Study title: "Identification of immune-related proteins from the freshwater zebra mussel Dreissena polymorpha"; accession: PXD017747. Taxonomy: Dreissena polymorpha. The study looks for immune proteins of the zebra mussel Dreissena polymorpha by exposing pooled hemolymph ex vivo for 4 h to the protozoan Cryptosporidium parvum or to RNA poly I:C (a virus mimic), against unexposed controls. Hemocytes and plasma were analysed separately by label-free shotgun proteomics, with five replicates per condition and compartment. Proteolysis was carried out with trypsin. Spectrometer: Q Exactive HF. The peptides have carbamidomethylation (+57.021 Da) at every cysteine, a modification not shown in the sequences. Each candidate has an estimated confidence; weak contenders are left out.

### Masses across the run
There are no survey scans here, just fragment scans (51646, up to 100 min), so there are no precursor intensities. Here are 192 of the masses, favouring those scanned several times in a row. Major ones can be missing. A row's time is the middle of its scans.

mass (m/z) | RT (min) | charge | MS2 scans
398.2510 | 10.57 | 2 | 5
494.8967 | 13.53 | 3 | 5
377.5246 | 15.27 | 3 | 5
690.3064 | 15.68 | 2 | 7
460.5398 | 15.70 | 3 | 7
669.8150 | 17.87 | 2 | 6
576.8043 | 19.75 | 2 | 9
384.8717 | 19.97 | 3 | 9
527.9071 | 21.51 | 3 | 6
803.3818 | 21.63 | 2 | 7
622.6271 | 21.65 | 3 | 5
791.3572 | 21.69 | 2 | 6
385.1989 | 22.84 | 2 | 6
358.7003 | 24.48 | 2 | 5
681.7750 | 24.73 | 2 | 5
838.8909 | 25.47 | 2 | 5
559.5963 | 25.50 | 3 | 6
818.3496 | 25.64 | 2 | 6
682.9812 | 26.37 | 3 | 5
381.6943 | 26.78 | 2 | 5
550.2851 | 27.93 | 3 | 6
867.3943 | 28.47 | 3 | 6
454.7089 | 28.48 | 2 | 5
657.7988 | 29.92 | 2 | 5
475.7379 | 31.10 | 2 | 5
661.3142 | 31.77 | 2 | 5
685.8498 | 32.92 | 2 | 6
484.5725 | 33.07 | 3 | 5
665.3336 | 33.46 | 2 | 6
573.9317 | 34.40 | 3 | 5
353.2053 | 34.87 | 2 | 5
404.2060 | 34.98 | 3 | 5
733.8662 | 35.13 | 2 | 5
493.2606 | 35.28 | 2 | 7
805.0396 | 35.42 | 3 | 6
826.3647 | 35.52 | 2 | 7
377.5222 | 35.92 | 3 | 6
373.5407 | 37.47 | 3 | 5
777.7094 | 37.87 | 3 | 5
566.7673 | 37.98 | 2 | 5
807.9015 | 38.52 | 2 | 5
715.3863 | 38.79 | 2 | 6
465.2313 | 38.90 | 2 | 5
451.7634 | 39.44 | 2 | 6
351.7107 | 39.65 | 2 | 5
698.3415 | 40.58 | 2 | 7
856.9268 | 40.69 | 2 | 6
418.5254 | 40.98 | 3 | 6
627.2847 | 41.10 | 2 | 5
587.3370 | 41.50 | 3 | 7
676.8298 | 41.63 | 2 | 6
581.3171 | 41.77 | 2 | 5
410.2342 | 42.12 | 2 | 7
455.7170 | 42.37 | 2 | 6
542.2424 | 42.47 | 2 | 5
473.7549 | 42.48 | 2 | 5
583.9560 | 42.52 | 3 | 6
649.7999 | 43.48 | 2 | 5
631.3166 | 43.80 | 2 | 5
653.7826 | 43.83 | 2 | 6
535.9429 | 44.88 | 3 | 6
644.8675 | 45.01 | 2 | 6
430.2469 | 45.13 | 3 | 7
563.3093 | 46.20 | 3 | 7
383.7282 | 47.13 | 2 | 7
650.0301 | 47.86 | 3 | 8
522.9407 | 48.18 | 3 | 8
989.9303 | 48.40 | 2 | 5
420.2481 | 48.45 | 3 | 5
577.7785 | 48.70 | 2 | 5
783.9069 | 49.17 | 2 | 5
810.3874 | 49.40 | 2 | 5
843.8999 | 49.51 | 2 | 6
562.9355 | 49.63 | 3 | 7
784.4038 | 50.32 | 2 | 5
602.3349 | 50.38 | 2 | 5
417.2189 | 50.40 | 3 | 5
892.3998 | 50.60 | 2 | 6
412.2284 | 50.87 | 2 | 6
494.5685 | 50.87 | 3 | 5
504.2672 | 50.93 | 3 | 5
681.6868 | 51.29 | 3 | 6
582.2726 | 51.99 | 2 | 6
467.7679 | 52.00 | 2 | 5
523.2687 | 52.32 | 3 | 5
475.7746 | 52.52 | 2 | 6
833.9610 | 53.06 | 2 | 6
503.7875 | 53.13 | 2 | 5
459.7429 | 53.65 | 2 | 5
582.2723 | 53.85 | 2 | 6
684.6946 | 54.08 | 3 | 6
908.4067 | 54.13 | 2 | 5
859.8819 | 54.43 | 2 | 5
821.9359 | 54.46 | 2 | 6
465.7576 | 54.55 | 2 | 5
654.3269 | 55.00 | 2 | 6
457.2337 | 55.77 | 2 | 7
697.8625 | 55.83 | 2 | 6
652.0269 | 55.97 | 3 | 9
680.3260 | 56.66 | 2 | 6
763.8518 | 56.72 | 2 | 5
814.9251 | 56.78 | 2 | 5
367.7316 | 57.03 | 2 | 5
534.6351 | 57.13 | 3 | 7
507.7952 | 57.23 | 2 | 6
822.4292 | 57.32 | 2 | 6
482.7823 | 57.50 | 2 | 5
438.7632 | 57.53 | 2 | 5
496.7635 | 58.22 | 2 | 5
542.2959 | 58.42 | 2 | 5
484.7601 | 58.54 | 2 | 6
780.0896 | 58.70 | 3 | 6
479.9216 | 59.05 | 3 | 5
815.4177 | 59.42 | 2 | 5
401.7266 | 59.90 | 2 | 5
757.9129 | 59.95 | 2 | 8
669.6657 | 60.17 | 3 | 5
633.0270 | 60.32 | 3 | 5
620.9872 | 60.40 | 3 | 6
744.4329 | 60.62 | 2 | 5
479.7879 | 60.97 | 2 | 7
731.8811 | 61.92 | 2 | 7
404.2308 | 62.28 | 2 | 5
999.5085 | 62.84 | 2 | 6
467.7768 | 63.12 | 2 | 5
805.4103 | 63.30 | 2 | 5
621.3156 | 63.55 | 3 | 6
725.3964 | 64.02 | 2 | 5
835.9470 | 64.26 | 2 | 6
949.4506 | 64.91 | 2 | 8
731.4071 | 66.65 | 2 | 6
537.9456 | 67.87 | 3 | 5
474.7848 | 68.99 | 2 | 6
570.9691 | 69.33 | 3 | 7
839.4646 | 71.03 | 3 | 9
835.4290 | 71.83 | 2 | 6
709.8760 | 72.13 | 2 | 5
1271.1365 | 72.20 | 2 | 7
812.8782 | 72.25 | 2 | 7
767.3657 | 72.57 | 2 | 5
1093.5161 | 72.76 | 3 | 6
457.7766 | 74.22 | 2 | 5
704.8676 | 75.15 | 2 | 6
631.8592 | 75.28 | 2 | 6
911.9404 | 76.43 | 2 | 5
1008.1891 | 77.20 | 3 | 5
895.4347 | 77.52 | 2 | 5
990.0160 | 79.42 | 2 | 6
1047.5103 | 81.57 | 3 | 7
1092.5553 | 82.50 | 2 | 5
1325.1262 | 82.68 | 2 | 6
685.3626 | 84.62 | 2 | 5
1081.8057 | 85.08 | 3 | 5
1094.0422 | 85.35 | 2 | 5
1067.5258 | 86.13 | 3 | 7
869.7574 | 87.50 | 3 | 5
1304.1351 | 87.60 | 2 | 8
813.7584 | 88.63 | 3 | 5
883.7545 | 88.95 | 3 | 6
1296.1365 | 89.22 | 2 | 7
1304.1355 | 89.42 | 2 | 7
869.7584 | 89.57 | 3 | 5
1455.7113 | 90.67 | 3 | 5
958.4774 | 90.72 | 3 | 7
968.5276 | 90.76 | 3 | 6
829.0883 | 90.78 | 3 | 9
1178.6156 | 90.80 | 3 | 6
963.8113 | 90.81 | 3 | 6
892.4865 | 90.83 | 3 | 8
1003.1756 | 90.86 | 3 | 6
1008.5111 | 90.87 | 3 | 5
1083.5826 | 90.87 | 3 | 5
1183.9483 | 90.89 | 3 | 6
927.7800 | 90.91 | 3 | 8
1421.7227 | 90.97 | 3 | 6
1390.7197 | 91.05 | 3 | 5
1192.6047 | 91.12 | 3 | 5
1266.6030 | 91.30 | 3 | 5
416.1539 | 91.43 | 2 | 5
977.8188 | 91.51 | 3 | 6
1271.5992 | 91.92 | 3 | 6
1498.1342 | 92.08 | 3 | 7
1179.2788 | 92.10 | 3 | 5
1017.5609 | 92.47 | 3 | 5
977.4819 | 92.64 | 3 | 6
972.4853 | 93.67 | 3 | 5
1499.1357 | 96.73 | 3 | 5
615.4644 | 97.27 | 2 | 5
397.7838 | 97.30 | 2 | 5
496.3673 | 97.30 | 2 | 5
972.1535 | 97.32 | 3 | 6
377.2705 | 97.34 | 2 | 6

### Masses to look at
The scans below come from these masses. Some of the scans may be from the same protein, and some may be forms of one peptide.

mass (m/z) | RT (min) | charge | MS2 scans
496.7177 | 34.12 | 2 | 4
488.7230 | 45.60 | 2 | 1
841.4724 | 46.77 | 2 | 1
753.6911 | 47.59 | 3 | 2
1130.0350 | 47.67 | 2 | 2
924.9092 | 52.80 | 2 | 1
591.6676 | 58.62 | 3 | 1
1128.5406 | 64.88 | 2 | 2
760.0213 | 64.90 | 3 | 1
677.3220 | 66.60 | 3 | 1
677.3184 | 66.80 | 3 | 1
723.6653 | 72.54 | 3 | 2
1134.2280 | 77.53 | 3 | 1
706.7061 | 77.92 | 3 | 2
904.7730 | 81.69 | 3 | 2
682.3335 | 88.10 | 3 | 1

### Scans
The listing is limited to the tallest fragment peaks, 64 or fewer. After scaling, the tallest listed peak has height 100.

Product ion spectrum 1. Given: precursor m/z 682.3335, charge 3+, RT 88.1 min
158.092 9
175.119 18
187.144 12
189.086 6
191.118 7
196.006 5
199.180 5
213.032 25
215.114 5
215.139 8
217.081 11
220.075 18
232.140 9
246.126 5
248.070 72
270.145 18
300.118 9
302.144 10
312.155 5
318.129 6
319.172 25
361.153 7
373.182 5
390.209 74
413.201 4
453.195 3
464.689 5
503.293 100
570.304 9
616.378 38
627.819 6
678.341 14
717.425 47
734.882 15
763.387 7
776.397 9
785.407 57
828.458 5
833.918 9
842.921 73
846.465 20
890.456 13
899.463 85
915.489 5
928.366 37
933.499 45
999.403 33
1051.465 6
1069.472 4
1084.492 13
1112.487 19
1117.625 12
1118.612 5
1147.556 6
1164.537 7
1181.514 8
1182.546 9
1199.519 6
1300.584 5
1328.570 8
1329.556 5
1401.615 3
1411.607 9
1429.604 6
Matched peaks: 158.092 y1-NH3, 175.119 y1, 187.144 int(TL-CO), 189.086 int(DT-CO), 215.114 y2-NH3, 215.139 int(TL), 217.081 int(DT), 220.075 a2, 232.140 y2, 248.070 b2, 300.118 int(SET-H2O), 302.144 y3-NH3, 318.129 int(SET), 319.172 y3, 361.153 b3, 373.182 y4-NH3, 390.209 y4, 453.195 int(TLTD[+21.9819]), 503.293 y5, 616.378 y6, 627.819 y12^2, 678.341 y13^2, 717.425 y7, 734.882 y14^2, 776.397 y15-H2O^2, 785.407 y15^2, 828.458 y8-H2O, 833.918 y16-H2O^2, 842.921 y16^2, 846.465 y8, 890.456 y17-H2O^2, 899.463 y17^2, 915.489 y9-H2O, 928.366 b8, 933.499 y9, 999.403 b9, 1084.492 a10, 1112.487 b10, 1117.625 y11, 1181.514 b11-H2O, 1199.519 b11, 1328.570 b12, 1401.615 a13, 1411.607 b13-H2O, 1429.604 b13
First choice: SCLDTLTDALSETLLASGR with a sodium ion in place of a proton (+21.982 Da) (unlocalised) 90%

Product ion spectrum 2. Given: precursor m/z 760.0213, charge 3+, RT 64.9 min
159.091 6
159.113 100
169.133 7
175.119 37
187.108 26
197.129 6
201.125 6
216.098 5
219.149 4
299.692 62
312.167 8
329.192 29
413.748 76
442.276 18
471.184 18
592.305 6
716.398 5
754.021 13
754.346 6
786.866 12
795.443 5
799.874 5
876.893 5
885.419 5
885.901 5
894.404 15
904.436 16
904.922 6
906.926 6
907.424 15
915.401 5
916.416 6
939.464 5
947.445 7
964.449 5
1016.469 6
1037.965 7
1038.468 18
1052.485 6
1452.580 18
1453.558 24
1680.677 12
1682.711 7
Matched peaks: 159.113 a2, 175.119 y1, 187.108 b2, 216.098 int(SQ), 299.692 y5^2, 312.167 y3-NH3, 329.192 y3, 413.748 y7^2, 442.276 y4, 471.184 b4, 754.021 prec-H2O^3, 754.346 prec-NH3^3, 904.436 y15^2, 1037.965 y17-NH3^2, 1452.580 b12, 1680.677 b14
First choice: SVFDSQTQYQMDIDRLPGR plus a sodium ion in place of a proton (+21.982 Da), site not determined 40%

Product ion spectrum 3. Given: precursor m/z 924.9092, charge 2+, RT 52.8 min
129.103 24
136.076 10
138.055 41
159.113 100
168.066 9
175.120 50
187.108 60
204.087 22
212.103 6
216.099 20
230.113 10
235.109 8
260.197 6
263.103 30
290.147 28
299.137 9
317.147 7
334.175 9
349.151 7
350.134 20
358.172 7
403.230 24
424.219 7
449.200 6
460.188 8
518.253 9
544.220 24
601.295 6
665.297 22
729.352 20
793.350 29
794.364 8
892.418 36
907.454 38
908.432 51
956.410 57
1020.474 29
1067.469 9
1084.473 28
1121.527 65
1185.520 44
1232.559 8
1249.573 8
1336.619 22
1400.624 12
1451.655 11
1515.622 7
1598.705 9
Matched peaks: 136.076 imm. Y, 159.113 a2, 175.120 y1, 187.108 b2, 212.103 int(QT-H2O), 216.099 int(SQ), 230.113 int(QT), 235.109 int(FD-CO), 263.103 int(FD), 290.147 y2, 299.137 int(SQT-H2O), 317.147 int(SQT), 334.175 b3, 350.134 int(FDS), 358.172 int(QTQ), 403.230 y3, 449.200 b4, 518.253 y4, 601.295 y5-CH4SO, 665.297 y5, 729.352 y6-CH4SO, 793.350 y6, 892.418 y7-CH4SO, 956.410 y7, 1020.474 y8-CH4SO, 1084.473 y8, 1121.527 y9-CH4SO, 1185.520 y9, 1249.573 y10-CH4SO, 1336.619 y11-CH4SO, 1400.624 y11, 1515.622 y12, 1598.705 y13-CH4SO
First choice: SVFDSQTQYQM[+15.9949]DIDR 99%

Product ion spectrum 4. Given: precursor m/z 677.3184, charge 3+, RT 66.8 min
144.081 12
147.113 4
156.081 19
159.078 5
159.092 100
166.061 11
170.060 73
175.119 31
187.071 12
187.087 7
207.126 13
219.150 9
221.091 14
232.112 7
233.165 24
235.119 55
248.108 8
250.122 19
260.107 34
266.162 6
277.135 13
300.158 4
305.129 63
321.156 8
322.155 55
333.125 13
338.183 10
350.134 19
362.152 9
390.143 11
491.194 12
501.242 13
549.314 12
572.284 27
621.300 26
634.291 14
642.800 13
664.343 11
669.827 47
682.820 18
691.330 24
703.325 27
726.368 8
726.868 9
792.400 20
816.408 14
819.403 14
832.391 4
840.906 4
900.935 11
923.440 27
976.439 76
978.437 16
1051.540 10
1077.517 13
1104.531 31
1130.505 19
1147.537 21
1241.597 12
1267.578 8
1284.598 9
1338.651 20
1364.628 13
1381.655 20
Matched peaks: none made
First choice: unknown

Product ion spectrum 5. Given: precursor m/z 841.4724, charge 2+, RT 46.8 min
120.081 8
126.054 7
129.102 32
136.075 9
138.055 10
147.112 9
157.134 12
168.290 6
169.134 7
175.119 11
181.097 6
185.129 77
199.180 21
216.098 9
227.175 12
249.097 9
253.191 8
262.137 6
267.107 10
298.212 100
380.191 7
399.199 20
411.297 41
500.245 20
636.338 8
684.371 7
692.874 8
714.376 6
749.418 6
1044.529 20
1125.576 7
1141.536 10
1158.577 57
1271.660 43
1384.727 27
Matched peaks: 129.102 y1-H2O, 147.112 y1, 157.134 a2, 185.129 b2, 199.180 int(LL-CO), 227.175 int(LL), 262.137 y2, 298.212 b3, 399.199 y3, 411.297 b4, 500.245 y4, 636.338 y11^2, 692.874 y12^2, 714.376 y6, 749.418 y13^2, 1044.529 y9, 1141.536 y10-NH3, 1158.577 y10, 1271.660 y11, 1384.727 y12
First choice: ALLLLNSDKTLTHDK 90%

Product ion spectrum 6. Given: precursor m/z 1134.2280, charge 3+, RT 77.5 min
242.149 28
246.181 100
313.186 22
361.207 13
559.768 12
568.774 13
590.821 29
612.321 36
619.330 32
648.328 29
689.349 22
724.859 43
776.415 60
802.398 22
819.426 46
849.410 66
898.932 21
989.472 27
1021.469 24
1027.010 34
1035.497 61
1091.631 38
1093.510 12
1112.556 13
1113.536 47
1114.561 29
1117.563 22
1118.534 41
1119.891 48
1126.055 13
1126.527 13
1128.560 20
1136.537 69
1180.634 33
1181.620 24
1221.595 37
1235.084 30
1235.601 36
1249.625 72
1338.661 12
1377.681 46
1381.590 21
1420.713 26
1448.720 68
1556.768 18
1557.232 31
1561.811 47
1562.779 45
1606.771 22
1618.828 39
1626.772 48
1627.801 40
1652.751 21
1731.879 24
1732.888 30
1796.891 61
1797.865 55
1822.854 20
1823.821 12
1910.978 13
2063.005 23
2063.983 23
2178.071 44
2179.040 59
Matched peaks: 242.149 int(IQ), 246.181 y2, 313.186 int(IQA), 361.207 y3, 559.768 b9-H2O^2, 568.774 b9^2, 612.321 y11^2, 619.330 b5, 689.349 b11^2, 724.859 b12^2, 802.398 y7-NH3, 819.426 y7, 849.410 b7, 1035.497 b8, 1118.534 b9-H2O, 1128.560 prec-NH3^3, 1136.537 b9, 1235.084 b22^2, 1249.625 b10, 1338.661 y12, 1377.681 b11, 1448.720 b12, 1561.811 b13, 1618.828 b14, 1627.801 b29^2, 1652.751 y15-NH3, 1731.879 b15, 1732.888 b15 iso1, 1822.854 y17-NH3, 2063.005 b18, 2178.071 b19
First choice: FRDSITEWTIQAIGISEDDGPHIAESK[+43.0058]DVK 40%

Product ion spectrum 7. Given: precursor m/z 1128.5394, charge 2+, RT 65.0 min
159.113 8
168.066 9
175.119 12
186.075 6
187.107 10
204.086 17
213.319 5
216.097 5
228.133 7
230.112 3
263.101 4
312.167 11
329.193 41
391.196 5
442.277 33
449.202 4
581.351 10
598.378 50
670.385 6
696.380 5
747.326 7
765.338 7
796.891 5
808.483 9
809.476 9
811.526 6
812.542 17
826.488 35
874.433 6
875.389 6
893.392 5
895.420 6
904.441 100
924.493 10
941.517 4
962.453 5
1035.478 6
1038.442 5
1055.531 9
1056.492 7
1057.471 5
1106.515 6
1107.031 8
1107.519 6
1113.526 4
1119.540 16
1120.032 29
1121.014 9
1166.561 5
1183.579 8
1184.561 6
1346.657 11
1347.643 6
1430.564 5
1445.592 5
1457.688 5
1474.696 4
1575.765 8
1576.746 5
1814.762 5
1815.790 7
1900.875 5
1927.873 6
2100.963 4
Compared with scan 3, the neutral mass is about 407.26 Da heavier. Recurring here: that scan's b2, b4 and y1.
Matched peaks: 159.113 a2, 175.119 y1, 187.107 b2, 216.097 int(SQ), 230.112 int(QT), 263.101 int(FD), 312.167 y3-NH3, 329.193 y3, 442.277 y4, 449.202 b4, 581.351 y5-NH3, 598.378 y5, 696.380 y6-NH3, 747.326 b7-H2O, 765.338 b7, 796.891 y13^2, 808.483 y7-H2O, 826.488 y7, 875.389 b8-H2O, 893.392 b8, 904.441 y15^2, 924.493 y8-NH3, 941.517 y8, 1035.478 y17^2, 1038.442 b9-H2O, 1055.531 y9-NH3, 1119.540 prec-H2O^2, 1120.032 prec-NH3^2, 1183.579 y10-NH3, 1346.657 y11-NH3, 1474.696 y12-NH3, 1575.765 y13-NH3, 1927.873 b16
First choice: SVFDSQTQYQMDIDRLPGR 99%

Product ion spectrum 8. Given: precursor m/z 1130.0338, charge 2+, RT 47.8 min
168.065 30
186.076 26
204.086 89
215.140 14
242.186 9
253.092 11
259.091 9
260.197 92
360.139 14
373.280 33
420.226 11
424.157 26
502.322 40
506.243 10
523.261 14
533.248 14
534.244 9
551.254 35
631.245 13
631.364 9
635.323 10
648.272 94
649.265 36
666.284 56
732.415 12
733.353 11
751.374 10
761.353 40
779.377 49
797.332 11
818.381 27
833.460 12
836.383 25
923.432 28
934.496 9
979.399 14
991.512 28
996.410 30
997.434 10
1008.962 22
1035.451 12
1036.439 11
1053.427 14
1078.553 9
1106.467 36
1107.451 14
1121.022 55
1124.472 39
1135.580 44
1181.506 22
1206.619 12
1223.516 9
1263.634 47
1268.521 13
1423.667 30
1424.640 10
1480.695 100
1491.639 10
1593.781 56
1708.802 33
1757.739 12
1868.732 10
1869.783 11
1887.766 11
Matched peaks: 215.140 a2, 242.186 y2-H2O, 253.092 int(HD), 259.091 int(EE), 260.197 y2, 360.139 int(TEE), 373.280 y3, 424.157 int(GNHD), 502.322 y4, 523.261 a5, 533.248 b5-H2O, 551.254 b5, 631.364 y5, 648.272 b6-H2O, 649.265 b6-NH3, 666.284 b6, 732.415 y6, 751.374 a7, 761.353 b7-H2O, 779.377 b7, 818.381 b8-H2O, 833.460 y7, 836.383 b8, 923.432 y18^2, 934.496 y8, 979.399 b9-NH3, 991.512 y9, 996.410 b9, 1008.962 y20^2, 1053.427 b10, 1078.553 y10, 1106.467 b11-H2O, 1107.451 b11-NH3, 1121.022 prec-H2O^2, 1124.472 b11, 1135.580 y11, 1181.506 b12, 1206.619 y12, 1263.634 y13, 1268.521 b13, 1423.667 y14, 1480.695 y15, 1593.781 y16, 1708.802 y17, 1757.739 b18, 1869.783 b19-NH3
First choice: EIGNHDLGCGAGSGTTTEEILK 99%

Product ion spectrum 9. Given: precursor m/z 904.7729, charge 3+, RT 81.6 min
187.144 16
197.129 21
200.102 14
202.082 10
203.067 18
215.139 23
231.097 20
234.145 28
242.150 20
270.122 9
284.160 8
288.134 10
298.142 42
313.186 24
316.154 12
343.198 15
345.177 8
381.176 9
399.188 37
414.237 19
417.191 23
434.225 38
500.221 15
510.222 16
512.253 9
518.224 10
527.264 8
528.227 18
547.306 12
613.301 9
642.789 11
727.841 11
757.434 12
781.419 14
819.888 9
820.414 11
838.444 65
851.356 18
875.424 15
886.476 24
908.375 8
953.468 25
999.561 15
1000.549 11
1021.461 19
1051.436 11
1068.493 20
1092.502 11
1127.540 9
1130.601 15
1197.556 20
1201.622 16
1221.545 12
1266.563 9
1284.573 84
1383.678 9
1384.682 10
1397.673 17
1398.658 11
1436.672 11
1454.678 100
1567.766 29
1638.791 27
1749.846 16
Matched peaks: 187.144 int(IT-CO), 197.129 int(IT-H2O), 200.102 int(QA), 203.067 b2, 215.139 int(IT), 231.097 int(TE), 234.145 y2, 242.150 int(IQ), 270.122 int(WT-H2O), 288.134 int(WT), 298.142 b3-H2O, 313.186 int(IQA), 316.154 b3, 343.198 int(TIQ), 345.177 y3-H2O, 399.188 b4-H2O, 414.237 int(TIQA), 434.225 y4, 518.224 int(TEWT), 528.227 b5-H2O, 547.306 y5, 642.789 y12^2, 727.841 y14^2, 781.419 y7, 838.444 y8, 875.424 y17-NH3^2, 953.468 y9, 1068.493 y10, 1127.540 b10-H2O, 1266.563 y12-H2O, 1284.573 y12, 1397.673 y13, 1436.672 y14-H2O, 1454.678 y14, 1567.766 y15, 1638.791 y16, 1749.846 y17-NH3
First choice: DSITEWTIQAIGISEDDGPHIAESK 99%

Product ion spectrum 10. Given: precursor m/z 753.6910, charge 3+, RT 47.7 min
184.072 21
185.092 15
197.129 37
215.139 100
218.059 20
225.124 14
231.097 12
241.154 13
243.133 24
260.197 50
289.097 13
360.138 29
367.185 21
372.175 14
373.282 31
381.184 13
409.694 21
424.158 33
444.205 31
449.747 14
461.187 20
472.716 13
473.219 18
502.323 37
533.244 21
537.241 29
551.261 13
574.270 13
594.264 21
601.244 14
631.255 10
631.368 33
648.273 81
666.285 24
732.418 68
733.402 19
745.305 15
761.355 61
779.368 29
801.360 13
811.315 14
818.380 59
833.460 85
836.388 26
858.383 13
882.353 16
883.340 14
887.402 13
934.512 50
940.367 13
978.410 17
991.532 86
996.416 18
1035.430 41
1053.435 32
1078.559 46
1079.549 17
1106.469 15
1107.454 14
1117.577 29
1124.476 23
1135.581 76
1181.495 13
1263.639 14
Same neutral mass as scan 8, at another charge and at about the same time. Recurring here: that scan's y5, y6, y7, y8, y9, y10, y11 and y13.
Matched peaks: 215.139 a2, 218.059 int(GC), 225.124 b2-H2O, 231.097 int(TE), 243.133 b2, 260.197 y2, 289.097 int(CGA), 360.138 int(TEE), 372.175 int(EEI), 373.282 y3, 381.184 b7-H2O^2, 409.694 b8-H2O^2, 424.158 int(GNHD), 461.187 int(TTEE), 502.323 y4, 533.244 b5-H2O, 551.261 b5, 631.368 y5, 648.273 b6-H2O, 666.285 b6, 732.418 y6, 761.355 b7-H2O, 779.368 b7, 818.380 b8-H2O, 833.460 y7, 836.388 b8, 934.512 y8, 978.410 b9-H2O, 991.532 y9, 996.416 b9, 1035.430 b10-H2O, 1053.435 b10, 1078.559 y10, 1106.469 b11-H2O, 1107.454 b11-NH3, 1117.577 y11-H2O, 1124.476 b11, 1135.581 y11, 1181.495 b12, 1263.639 y13
First choice: EIGNHDLGCGAGSGTTTEEILK 99%

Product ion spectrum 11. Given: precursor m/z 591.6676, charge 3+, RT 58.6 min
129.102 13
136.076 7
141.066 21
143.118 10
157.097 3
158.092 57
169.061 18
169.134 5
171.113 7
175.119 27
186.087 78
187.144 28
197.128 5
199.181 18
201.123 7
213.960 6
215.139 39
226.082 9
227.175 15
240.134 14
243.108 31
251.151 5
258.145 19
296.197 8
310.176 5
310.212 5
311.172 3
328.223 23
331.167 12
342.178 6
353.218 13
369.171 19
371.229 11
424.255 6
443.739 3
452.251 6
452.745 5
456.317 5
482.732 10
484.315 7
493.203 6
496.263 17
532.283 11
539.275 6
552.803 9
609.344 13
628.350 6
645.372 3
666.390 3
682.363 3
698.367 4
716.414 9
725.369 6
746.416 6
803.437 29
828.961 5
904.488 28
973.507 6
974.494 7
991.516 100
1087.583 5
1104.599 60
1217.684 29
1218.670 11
Matched peaks: 129.102 int(GV-CO), 157.097 int(GV), 158.092 a2, 169.061 b2-NH3, 175.119 y1, 186.087 b2, 187.144 int(TL-CO), 197.128 int(TL-H2O), 199.181 int(LL-CO), 201.123 int(VT), 215.139 int(TL), 226.082 b3-NH3, 227.175 int(LL), 240.134 int(GVT-H2O), 243.108 b3, 258.145 int(GVT), 310.212 int(TLL-H2O), 328.223 int(TLL), 342.178 b4, 371.229 int(GVTL), 443.739 y8-H2O^2, 452.745 y8^2, 496.263 y9^2, 532.283 y4, 552.803 y10^2, 609.344 y11^2, 645.372 y5, 716.414 y13^2, 746.416 y6, 803.437 y7, 904.488 y8, 973.507 y9-H2O, 974.494 y9-NH3, 991.516 y9, 1087.583 y10-NH3, 1104.599 y10, 1217.684 y11
First choice: NAGVTLLISTGTLNKDR 99%

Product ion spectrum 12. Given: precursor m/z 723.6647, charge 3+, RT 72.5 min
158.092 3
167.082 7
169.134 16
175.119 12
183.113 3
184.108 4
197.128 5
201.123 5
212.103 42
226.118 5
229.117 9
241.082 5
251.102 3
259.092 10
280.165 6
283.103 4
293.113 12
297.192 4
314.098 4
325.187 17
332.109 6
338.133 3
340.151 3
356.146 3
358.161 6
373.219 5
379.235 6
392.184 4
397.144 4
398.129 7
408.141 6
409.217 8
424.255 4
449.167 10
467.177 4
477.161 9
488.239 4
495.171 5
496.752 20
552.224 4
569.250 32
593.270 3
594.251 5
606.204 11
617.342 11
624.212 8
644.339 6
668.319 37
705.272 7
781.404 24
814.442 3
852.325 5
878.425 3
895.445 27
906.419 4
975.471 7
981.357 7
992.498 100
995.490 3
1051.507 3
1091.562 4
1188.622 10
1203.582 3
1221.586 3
Matched peaks: 158.092 y1-NH3, 169.134 int(PV-CO), 175.119 y1, 184.108 int(PN-CO), 197.128 int(PV), 201.123 int(EV-CO), 212.103 int(PN), 229.117 int(EV), 241.082 int(EE-H2O), 259.092 int(EE), 293.113 int(YE), 314.098 b3-H2O, 325.187 int(PNI), 332.109 b3, 338.133 int(EEP-H2O), 340.151 int(EVE-H2O), 356.146 int(EEP), 358.161 int(EVE), 392.184 int(YEV), 408.141 int(DYE), 409.217 y3, 424.255 int(VPNI), 467.177 a4, 477.161 b4-H2O, 488.239 y8-NH3^2, 495.171 b4, 496.752 y8^2, 552.224 y4-NH3, 569.250 y4, 606.204 b5-H2O, 624.212 b5, 668.319 y5, 705.272 b6-H2O, 781.404 y6, 852.325 b7, 878.425 y7-NH3, 895.445 y7, 975.471 y8-NH3, 992.498 y8, 1091.562 y9, 1188.622 y10
First choice: ESDYEVEEPVPNIVCYAR 99%

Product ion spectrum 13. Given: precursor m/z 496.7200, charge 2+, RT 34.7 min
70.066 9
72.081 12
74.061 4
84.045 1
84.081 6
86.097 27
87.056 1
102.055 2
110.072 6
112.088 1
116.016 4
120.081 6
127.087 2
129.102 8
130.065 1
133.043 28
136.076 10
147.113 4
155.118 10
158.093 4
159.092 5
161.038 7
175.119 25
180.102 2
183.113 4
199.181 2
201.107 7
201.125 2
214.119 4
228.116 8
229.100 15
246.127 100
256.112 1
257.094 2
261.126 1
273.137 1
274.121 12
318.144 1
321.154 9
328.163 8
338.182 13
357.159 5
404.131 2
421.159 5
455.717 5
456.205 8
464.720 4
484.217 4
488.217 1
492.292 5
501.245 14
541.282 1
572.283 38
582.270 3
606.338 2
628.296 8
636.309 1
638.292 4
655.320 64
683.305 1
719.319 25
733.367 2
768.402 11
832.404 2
Matched peaks: 86.097 imm. L/I, 112.088 imm. R-NH3, 133.043 a1, 136.076 imm. Y, 158.093 y1-NH3, 175.119 y1, 246.127 a2, 256.112 b2-H2O, 261.126 int(LM[+15.9949]), 274.121 b2, 321.154 y2-NH3, 338.182 y2, 357.159 b3-CH4SO, 421.159 b3, 464.720 prec-CH4SO^2, 484.217 y3-NH3, 501.245 y3, 572.283 y4, 655.320 y5-CH4SO, 719.319 y5, 768.402 y6-CH4SO, 832.404 y6
First choice: CLM[+15.9949]AYYR 99%

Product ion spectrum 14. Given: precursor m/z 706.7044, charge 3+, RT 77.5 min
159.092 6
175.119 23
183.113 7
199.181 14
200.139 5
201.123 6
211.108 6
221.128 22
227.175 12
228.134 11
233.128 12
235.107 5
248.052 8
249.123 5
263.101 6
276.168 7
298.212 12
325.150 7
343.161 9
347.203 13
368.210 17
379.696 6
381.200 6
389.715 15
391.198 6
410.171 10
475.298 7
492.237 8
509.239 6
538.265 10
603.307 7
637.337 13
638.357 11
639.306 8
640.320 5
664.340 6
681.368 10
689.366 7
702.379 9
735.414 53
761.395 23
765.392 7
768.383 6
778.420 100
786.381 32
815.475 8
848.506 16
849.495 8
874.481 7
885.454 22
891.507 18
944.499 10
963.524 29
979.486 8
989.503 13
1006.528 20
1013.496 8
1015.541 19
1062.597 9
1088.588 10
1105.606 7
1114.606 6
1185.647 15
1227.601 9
Matched peaks: 175.119 y1, 200.139 int(VQ-CO), 221.128 a2, 228.134 int(VQ), 235.107 int(DF-CO), 249.123 b2, 263.101 int(DF), 276.168 y2, 343.161 int(QVD), 347.203 y3, 381.200 y6-NH3^2, 389.715 y6^2, 391.198 int(FKD), 410.171 int(DFF), 492.237 b4, 509.239 int(DFFV), 538.265 int(FKDF), 639.306 b5, 664.340 y5-NH3, 681.368 y5, 761.395 y6-NH3, 768.383 b6-H2O, 778.420 y6, 786.381 b6, 874.481 y7-NH3, 885.454 b7, 891.507 y7, 989.503 y8-NH3, 1006.528 y8, 1013.496 b8, 1088.588 y9-NH3, 1105.606 y9, 1227.601 b10
First choice: TFKDFFVQVDLPYK[+43.0058]ATR 85%

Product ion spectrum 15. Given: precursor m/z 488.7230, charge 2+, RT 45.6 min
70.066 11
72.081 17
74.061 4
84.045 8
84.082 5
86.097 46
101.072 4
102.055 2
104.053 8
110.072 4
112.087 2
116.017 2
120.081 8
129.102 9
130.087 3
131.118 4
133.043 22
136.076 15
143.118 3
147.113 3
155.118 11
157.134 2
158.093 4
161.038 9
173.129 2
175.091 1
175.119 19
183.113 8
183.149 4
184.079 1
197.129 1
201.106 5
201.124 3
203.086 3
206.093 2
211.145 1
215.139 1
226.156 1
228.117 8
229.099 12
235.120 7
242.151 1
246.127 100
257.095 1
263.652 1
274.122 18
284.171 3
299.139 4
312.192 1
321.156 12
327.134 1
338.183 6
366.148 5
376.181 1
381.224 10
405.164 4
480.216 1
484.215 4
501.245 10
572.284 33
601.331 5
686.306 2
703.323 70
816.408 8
Relative to scan 13, the neutral mass is about 15.99 Da lighter. The peaks in common include that scan's b2, y1, y2, y3 and y4. Moved by the same mass: that scan's b3 to 405.164, y5 to 703.323, y6 to 816.408.
Matched peaks: 86.097 imm. L/I, 104.053 imm. M, 112.087 imm. R-NH3, 133.043 a1, 136.076 imm. Y, 158.093 y1-NH3, 175.091 int(MA-CO), 175.119 y1, 203.086 int(MA), 246.127 a2, 274.122 b2, 299.139 int(YY-CO), 321.156 y2-NH3, 327.134 int(YY), 338.183 y2, 366.148 int(MAY), 405.164 b3, 484.215 y3-NH3, 501.245 y3, 572.284 y4, 703.323 y5, 816.408 y6
First choice: CLMAYYR 99%

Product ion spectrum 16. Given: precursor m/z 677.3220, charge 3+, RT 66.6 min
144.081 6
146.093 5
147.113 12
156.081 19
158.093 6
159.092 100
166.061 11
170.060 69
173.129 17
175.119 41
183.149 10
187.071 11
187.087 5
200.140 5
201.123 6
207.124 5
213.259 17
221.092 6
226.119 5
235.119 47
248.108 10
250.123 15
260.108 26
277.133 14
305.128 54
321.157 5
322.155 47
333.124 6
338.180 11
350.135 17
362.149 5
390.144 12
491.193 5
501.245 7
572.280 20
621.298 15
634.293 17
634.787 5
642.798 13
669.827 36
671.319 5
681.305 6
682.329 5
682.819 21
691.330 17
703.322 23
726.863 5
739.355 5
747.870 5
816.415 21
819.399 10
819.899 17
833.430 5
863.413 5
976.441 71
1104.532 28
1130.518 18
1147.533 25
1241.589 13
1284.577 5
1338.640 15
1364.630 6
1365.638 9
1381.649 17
Against scan 15, this peptide measures about 1053.51 Da heavier. The peaks in common include scan 15's y1, y2, y3, y4, y5 and y6.
Matched peaks: 158.093 y1-NH3, 159.092 imm. W, 175.119 y1, 187.071 int(GE), 207.124 int(PH-CO), 221.092 int(YG), 235.119 int(PH), 321.157 y2-NH3, 322.155 a2, 338.180 y2, 350.135 int(YGE), 501.245 y3, 572.280 y4, 634.293 y9-NH3^2, 642.798 y9^2, 671.319 prec-H2O^3, 682.819 y10-NH3^2, 691.330 y10^2, 703.322 y5, 739.355 y11-NH3^2, 747.870 y11^2, 816.415 y6, 976.441 y7, 1130.518 y8-NH3, 1147.533 y8, 1284.577 y9, 1364.630 y10-NH3, 1365.638 y10-NH3 iso1, 1381.649 y10
First choice: WYGELPHK[+43.0058]CLMAYYR 70%

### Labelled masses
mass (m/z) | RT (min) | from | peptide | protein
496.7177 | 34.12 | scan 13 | CLM[+15.9949]AYYR | NTR domain-containing protein (A0A9D4E2J1)
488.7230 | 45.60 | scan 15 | CLMAYYR | NTR domain-containing protein (A0A9D4E2J1)
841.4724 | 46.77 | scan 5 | ALLLLNSDKTLTHDK | NTR domain-containing protein (A0A9D4E2J1)
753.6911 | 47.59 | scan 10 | EIGNHDLGCGAGSGTTTEEILK | NTR domain-containing protein (A0A9D4E2J1)
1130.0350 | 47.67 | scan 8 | EIGNHDLGCGAGSGTTTEEILK | NTR domain-containing protein (A0A9D4E2J1)
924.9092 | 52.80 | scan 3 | SVFDSQTQYQM[+15.9949]DIDR | NTR domain-containing protein (A0A9D4E2J1)
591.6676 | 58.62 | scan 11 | NAGVTLLISTGTLNKDR | NTR domain-containing protein (A0A9D4E2J1)
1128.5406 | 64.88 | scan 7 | SVFDSQTQYQMDIDRLPGR | NTR domain-containing protein (A0A9D4E2J1)
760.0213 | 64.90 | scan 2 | SVFDSQTQYQMDIDRLPGR + a sodium ion in place of a proton (+21.982 Da) (site open) (only a guess) | NTR domain-containing protein (A0A9D4E2J1), if the peptide is right
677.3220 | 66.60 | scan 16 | WYGELPHK[+43.0058]CLMAYYR (uncertain) | NTR domain-containing protein (A0A9D4E2J1), if the peptide is right
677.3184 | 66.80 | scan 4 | unlabelled | -
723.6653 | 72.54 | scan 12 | ESDYEVEEPVPNIVCYAR | NTR domain-containing protein (A0A9D4E2J1)
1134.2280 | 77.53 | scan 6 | FRDSITEWTIQAIGISEDDGPHIAESK[+43.0058]DVK (only a guess) | NTR domain-containing protein (A0A9D4E2J1), if the peptide is right
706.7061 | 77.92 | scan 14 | TFKDFFVQVDLPYK[+43.0058]ATR | NTR domain-containing protein (A0A9D4E2J1)
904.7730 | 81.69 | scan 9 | DSITEWTIQAIGISEDDGPHIAESK | NTR domain-containing protein (A0A9D4E2J1)
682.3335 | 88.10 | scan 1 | SCLDTLTDALSETLLASGR plus a sodium ion in place of a proton (+21.982 Da), site not determined | NTR domain-containing protein (A0A9D4E2J1)

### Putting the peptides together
- Scans 1, 3, 5, 7, 8, 9, 10, 11, 12, 13, 14 and 15: 10 peptides of NTR domain-containing protein (DPMN_172131, A0A9D4E2J1). These scans cover residues 594-608, 612-650, 702-719, 734-778, 810-834 and 838-854 of its 1747 residues. Scans 2, 6 and 16 may belong here too.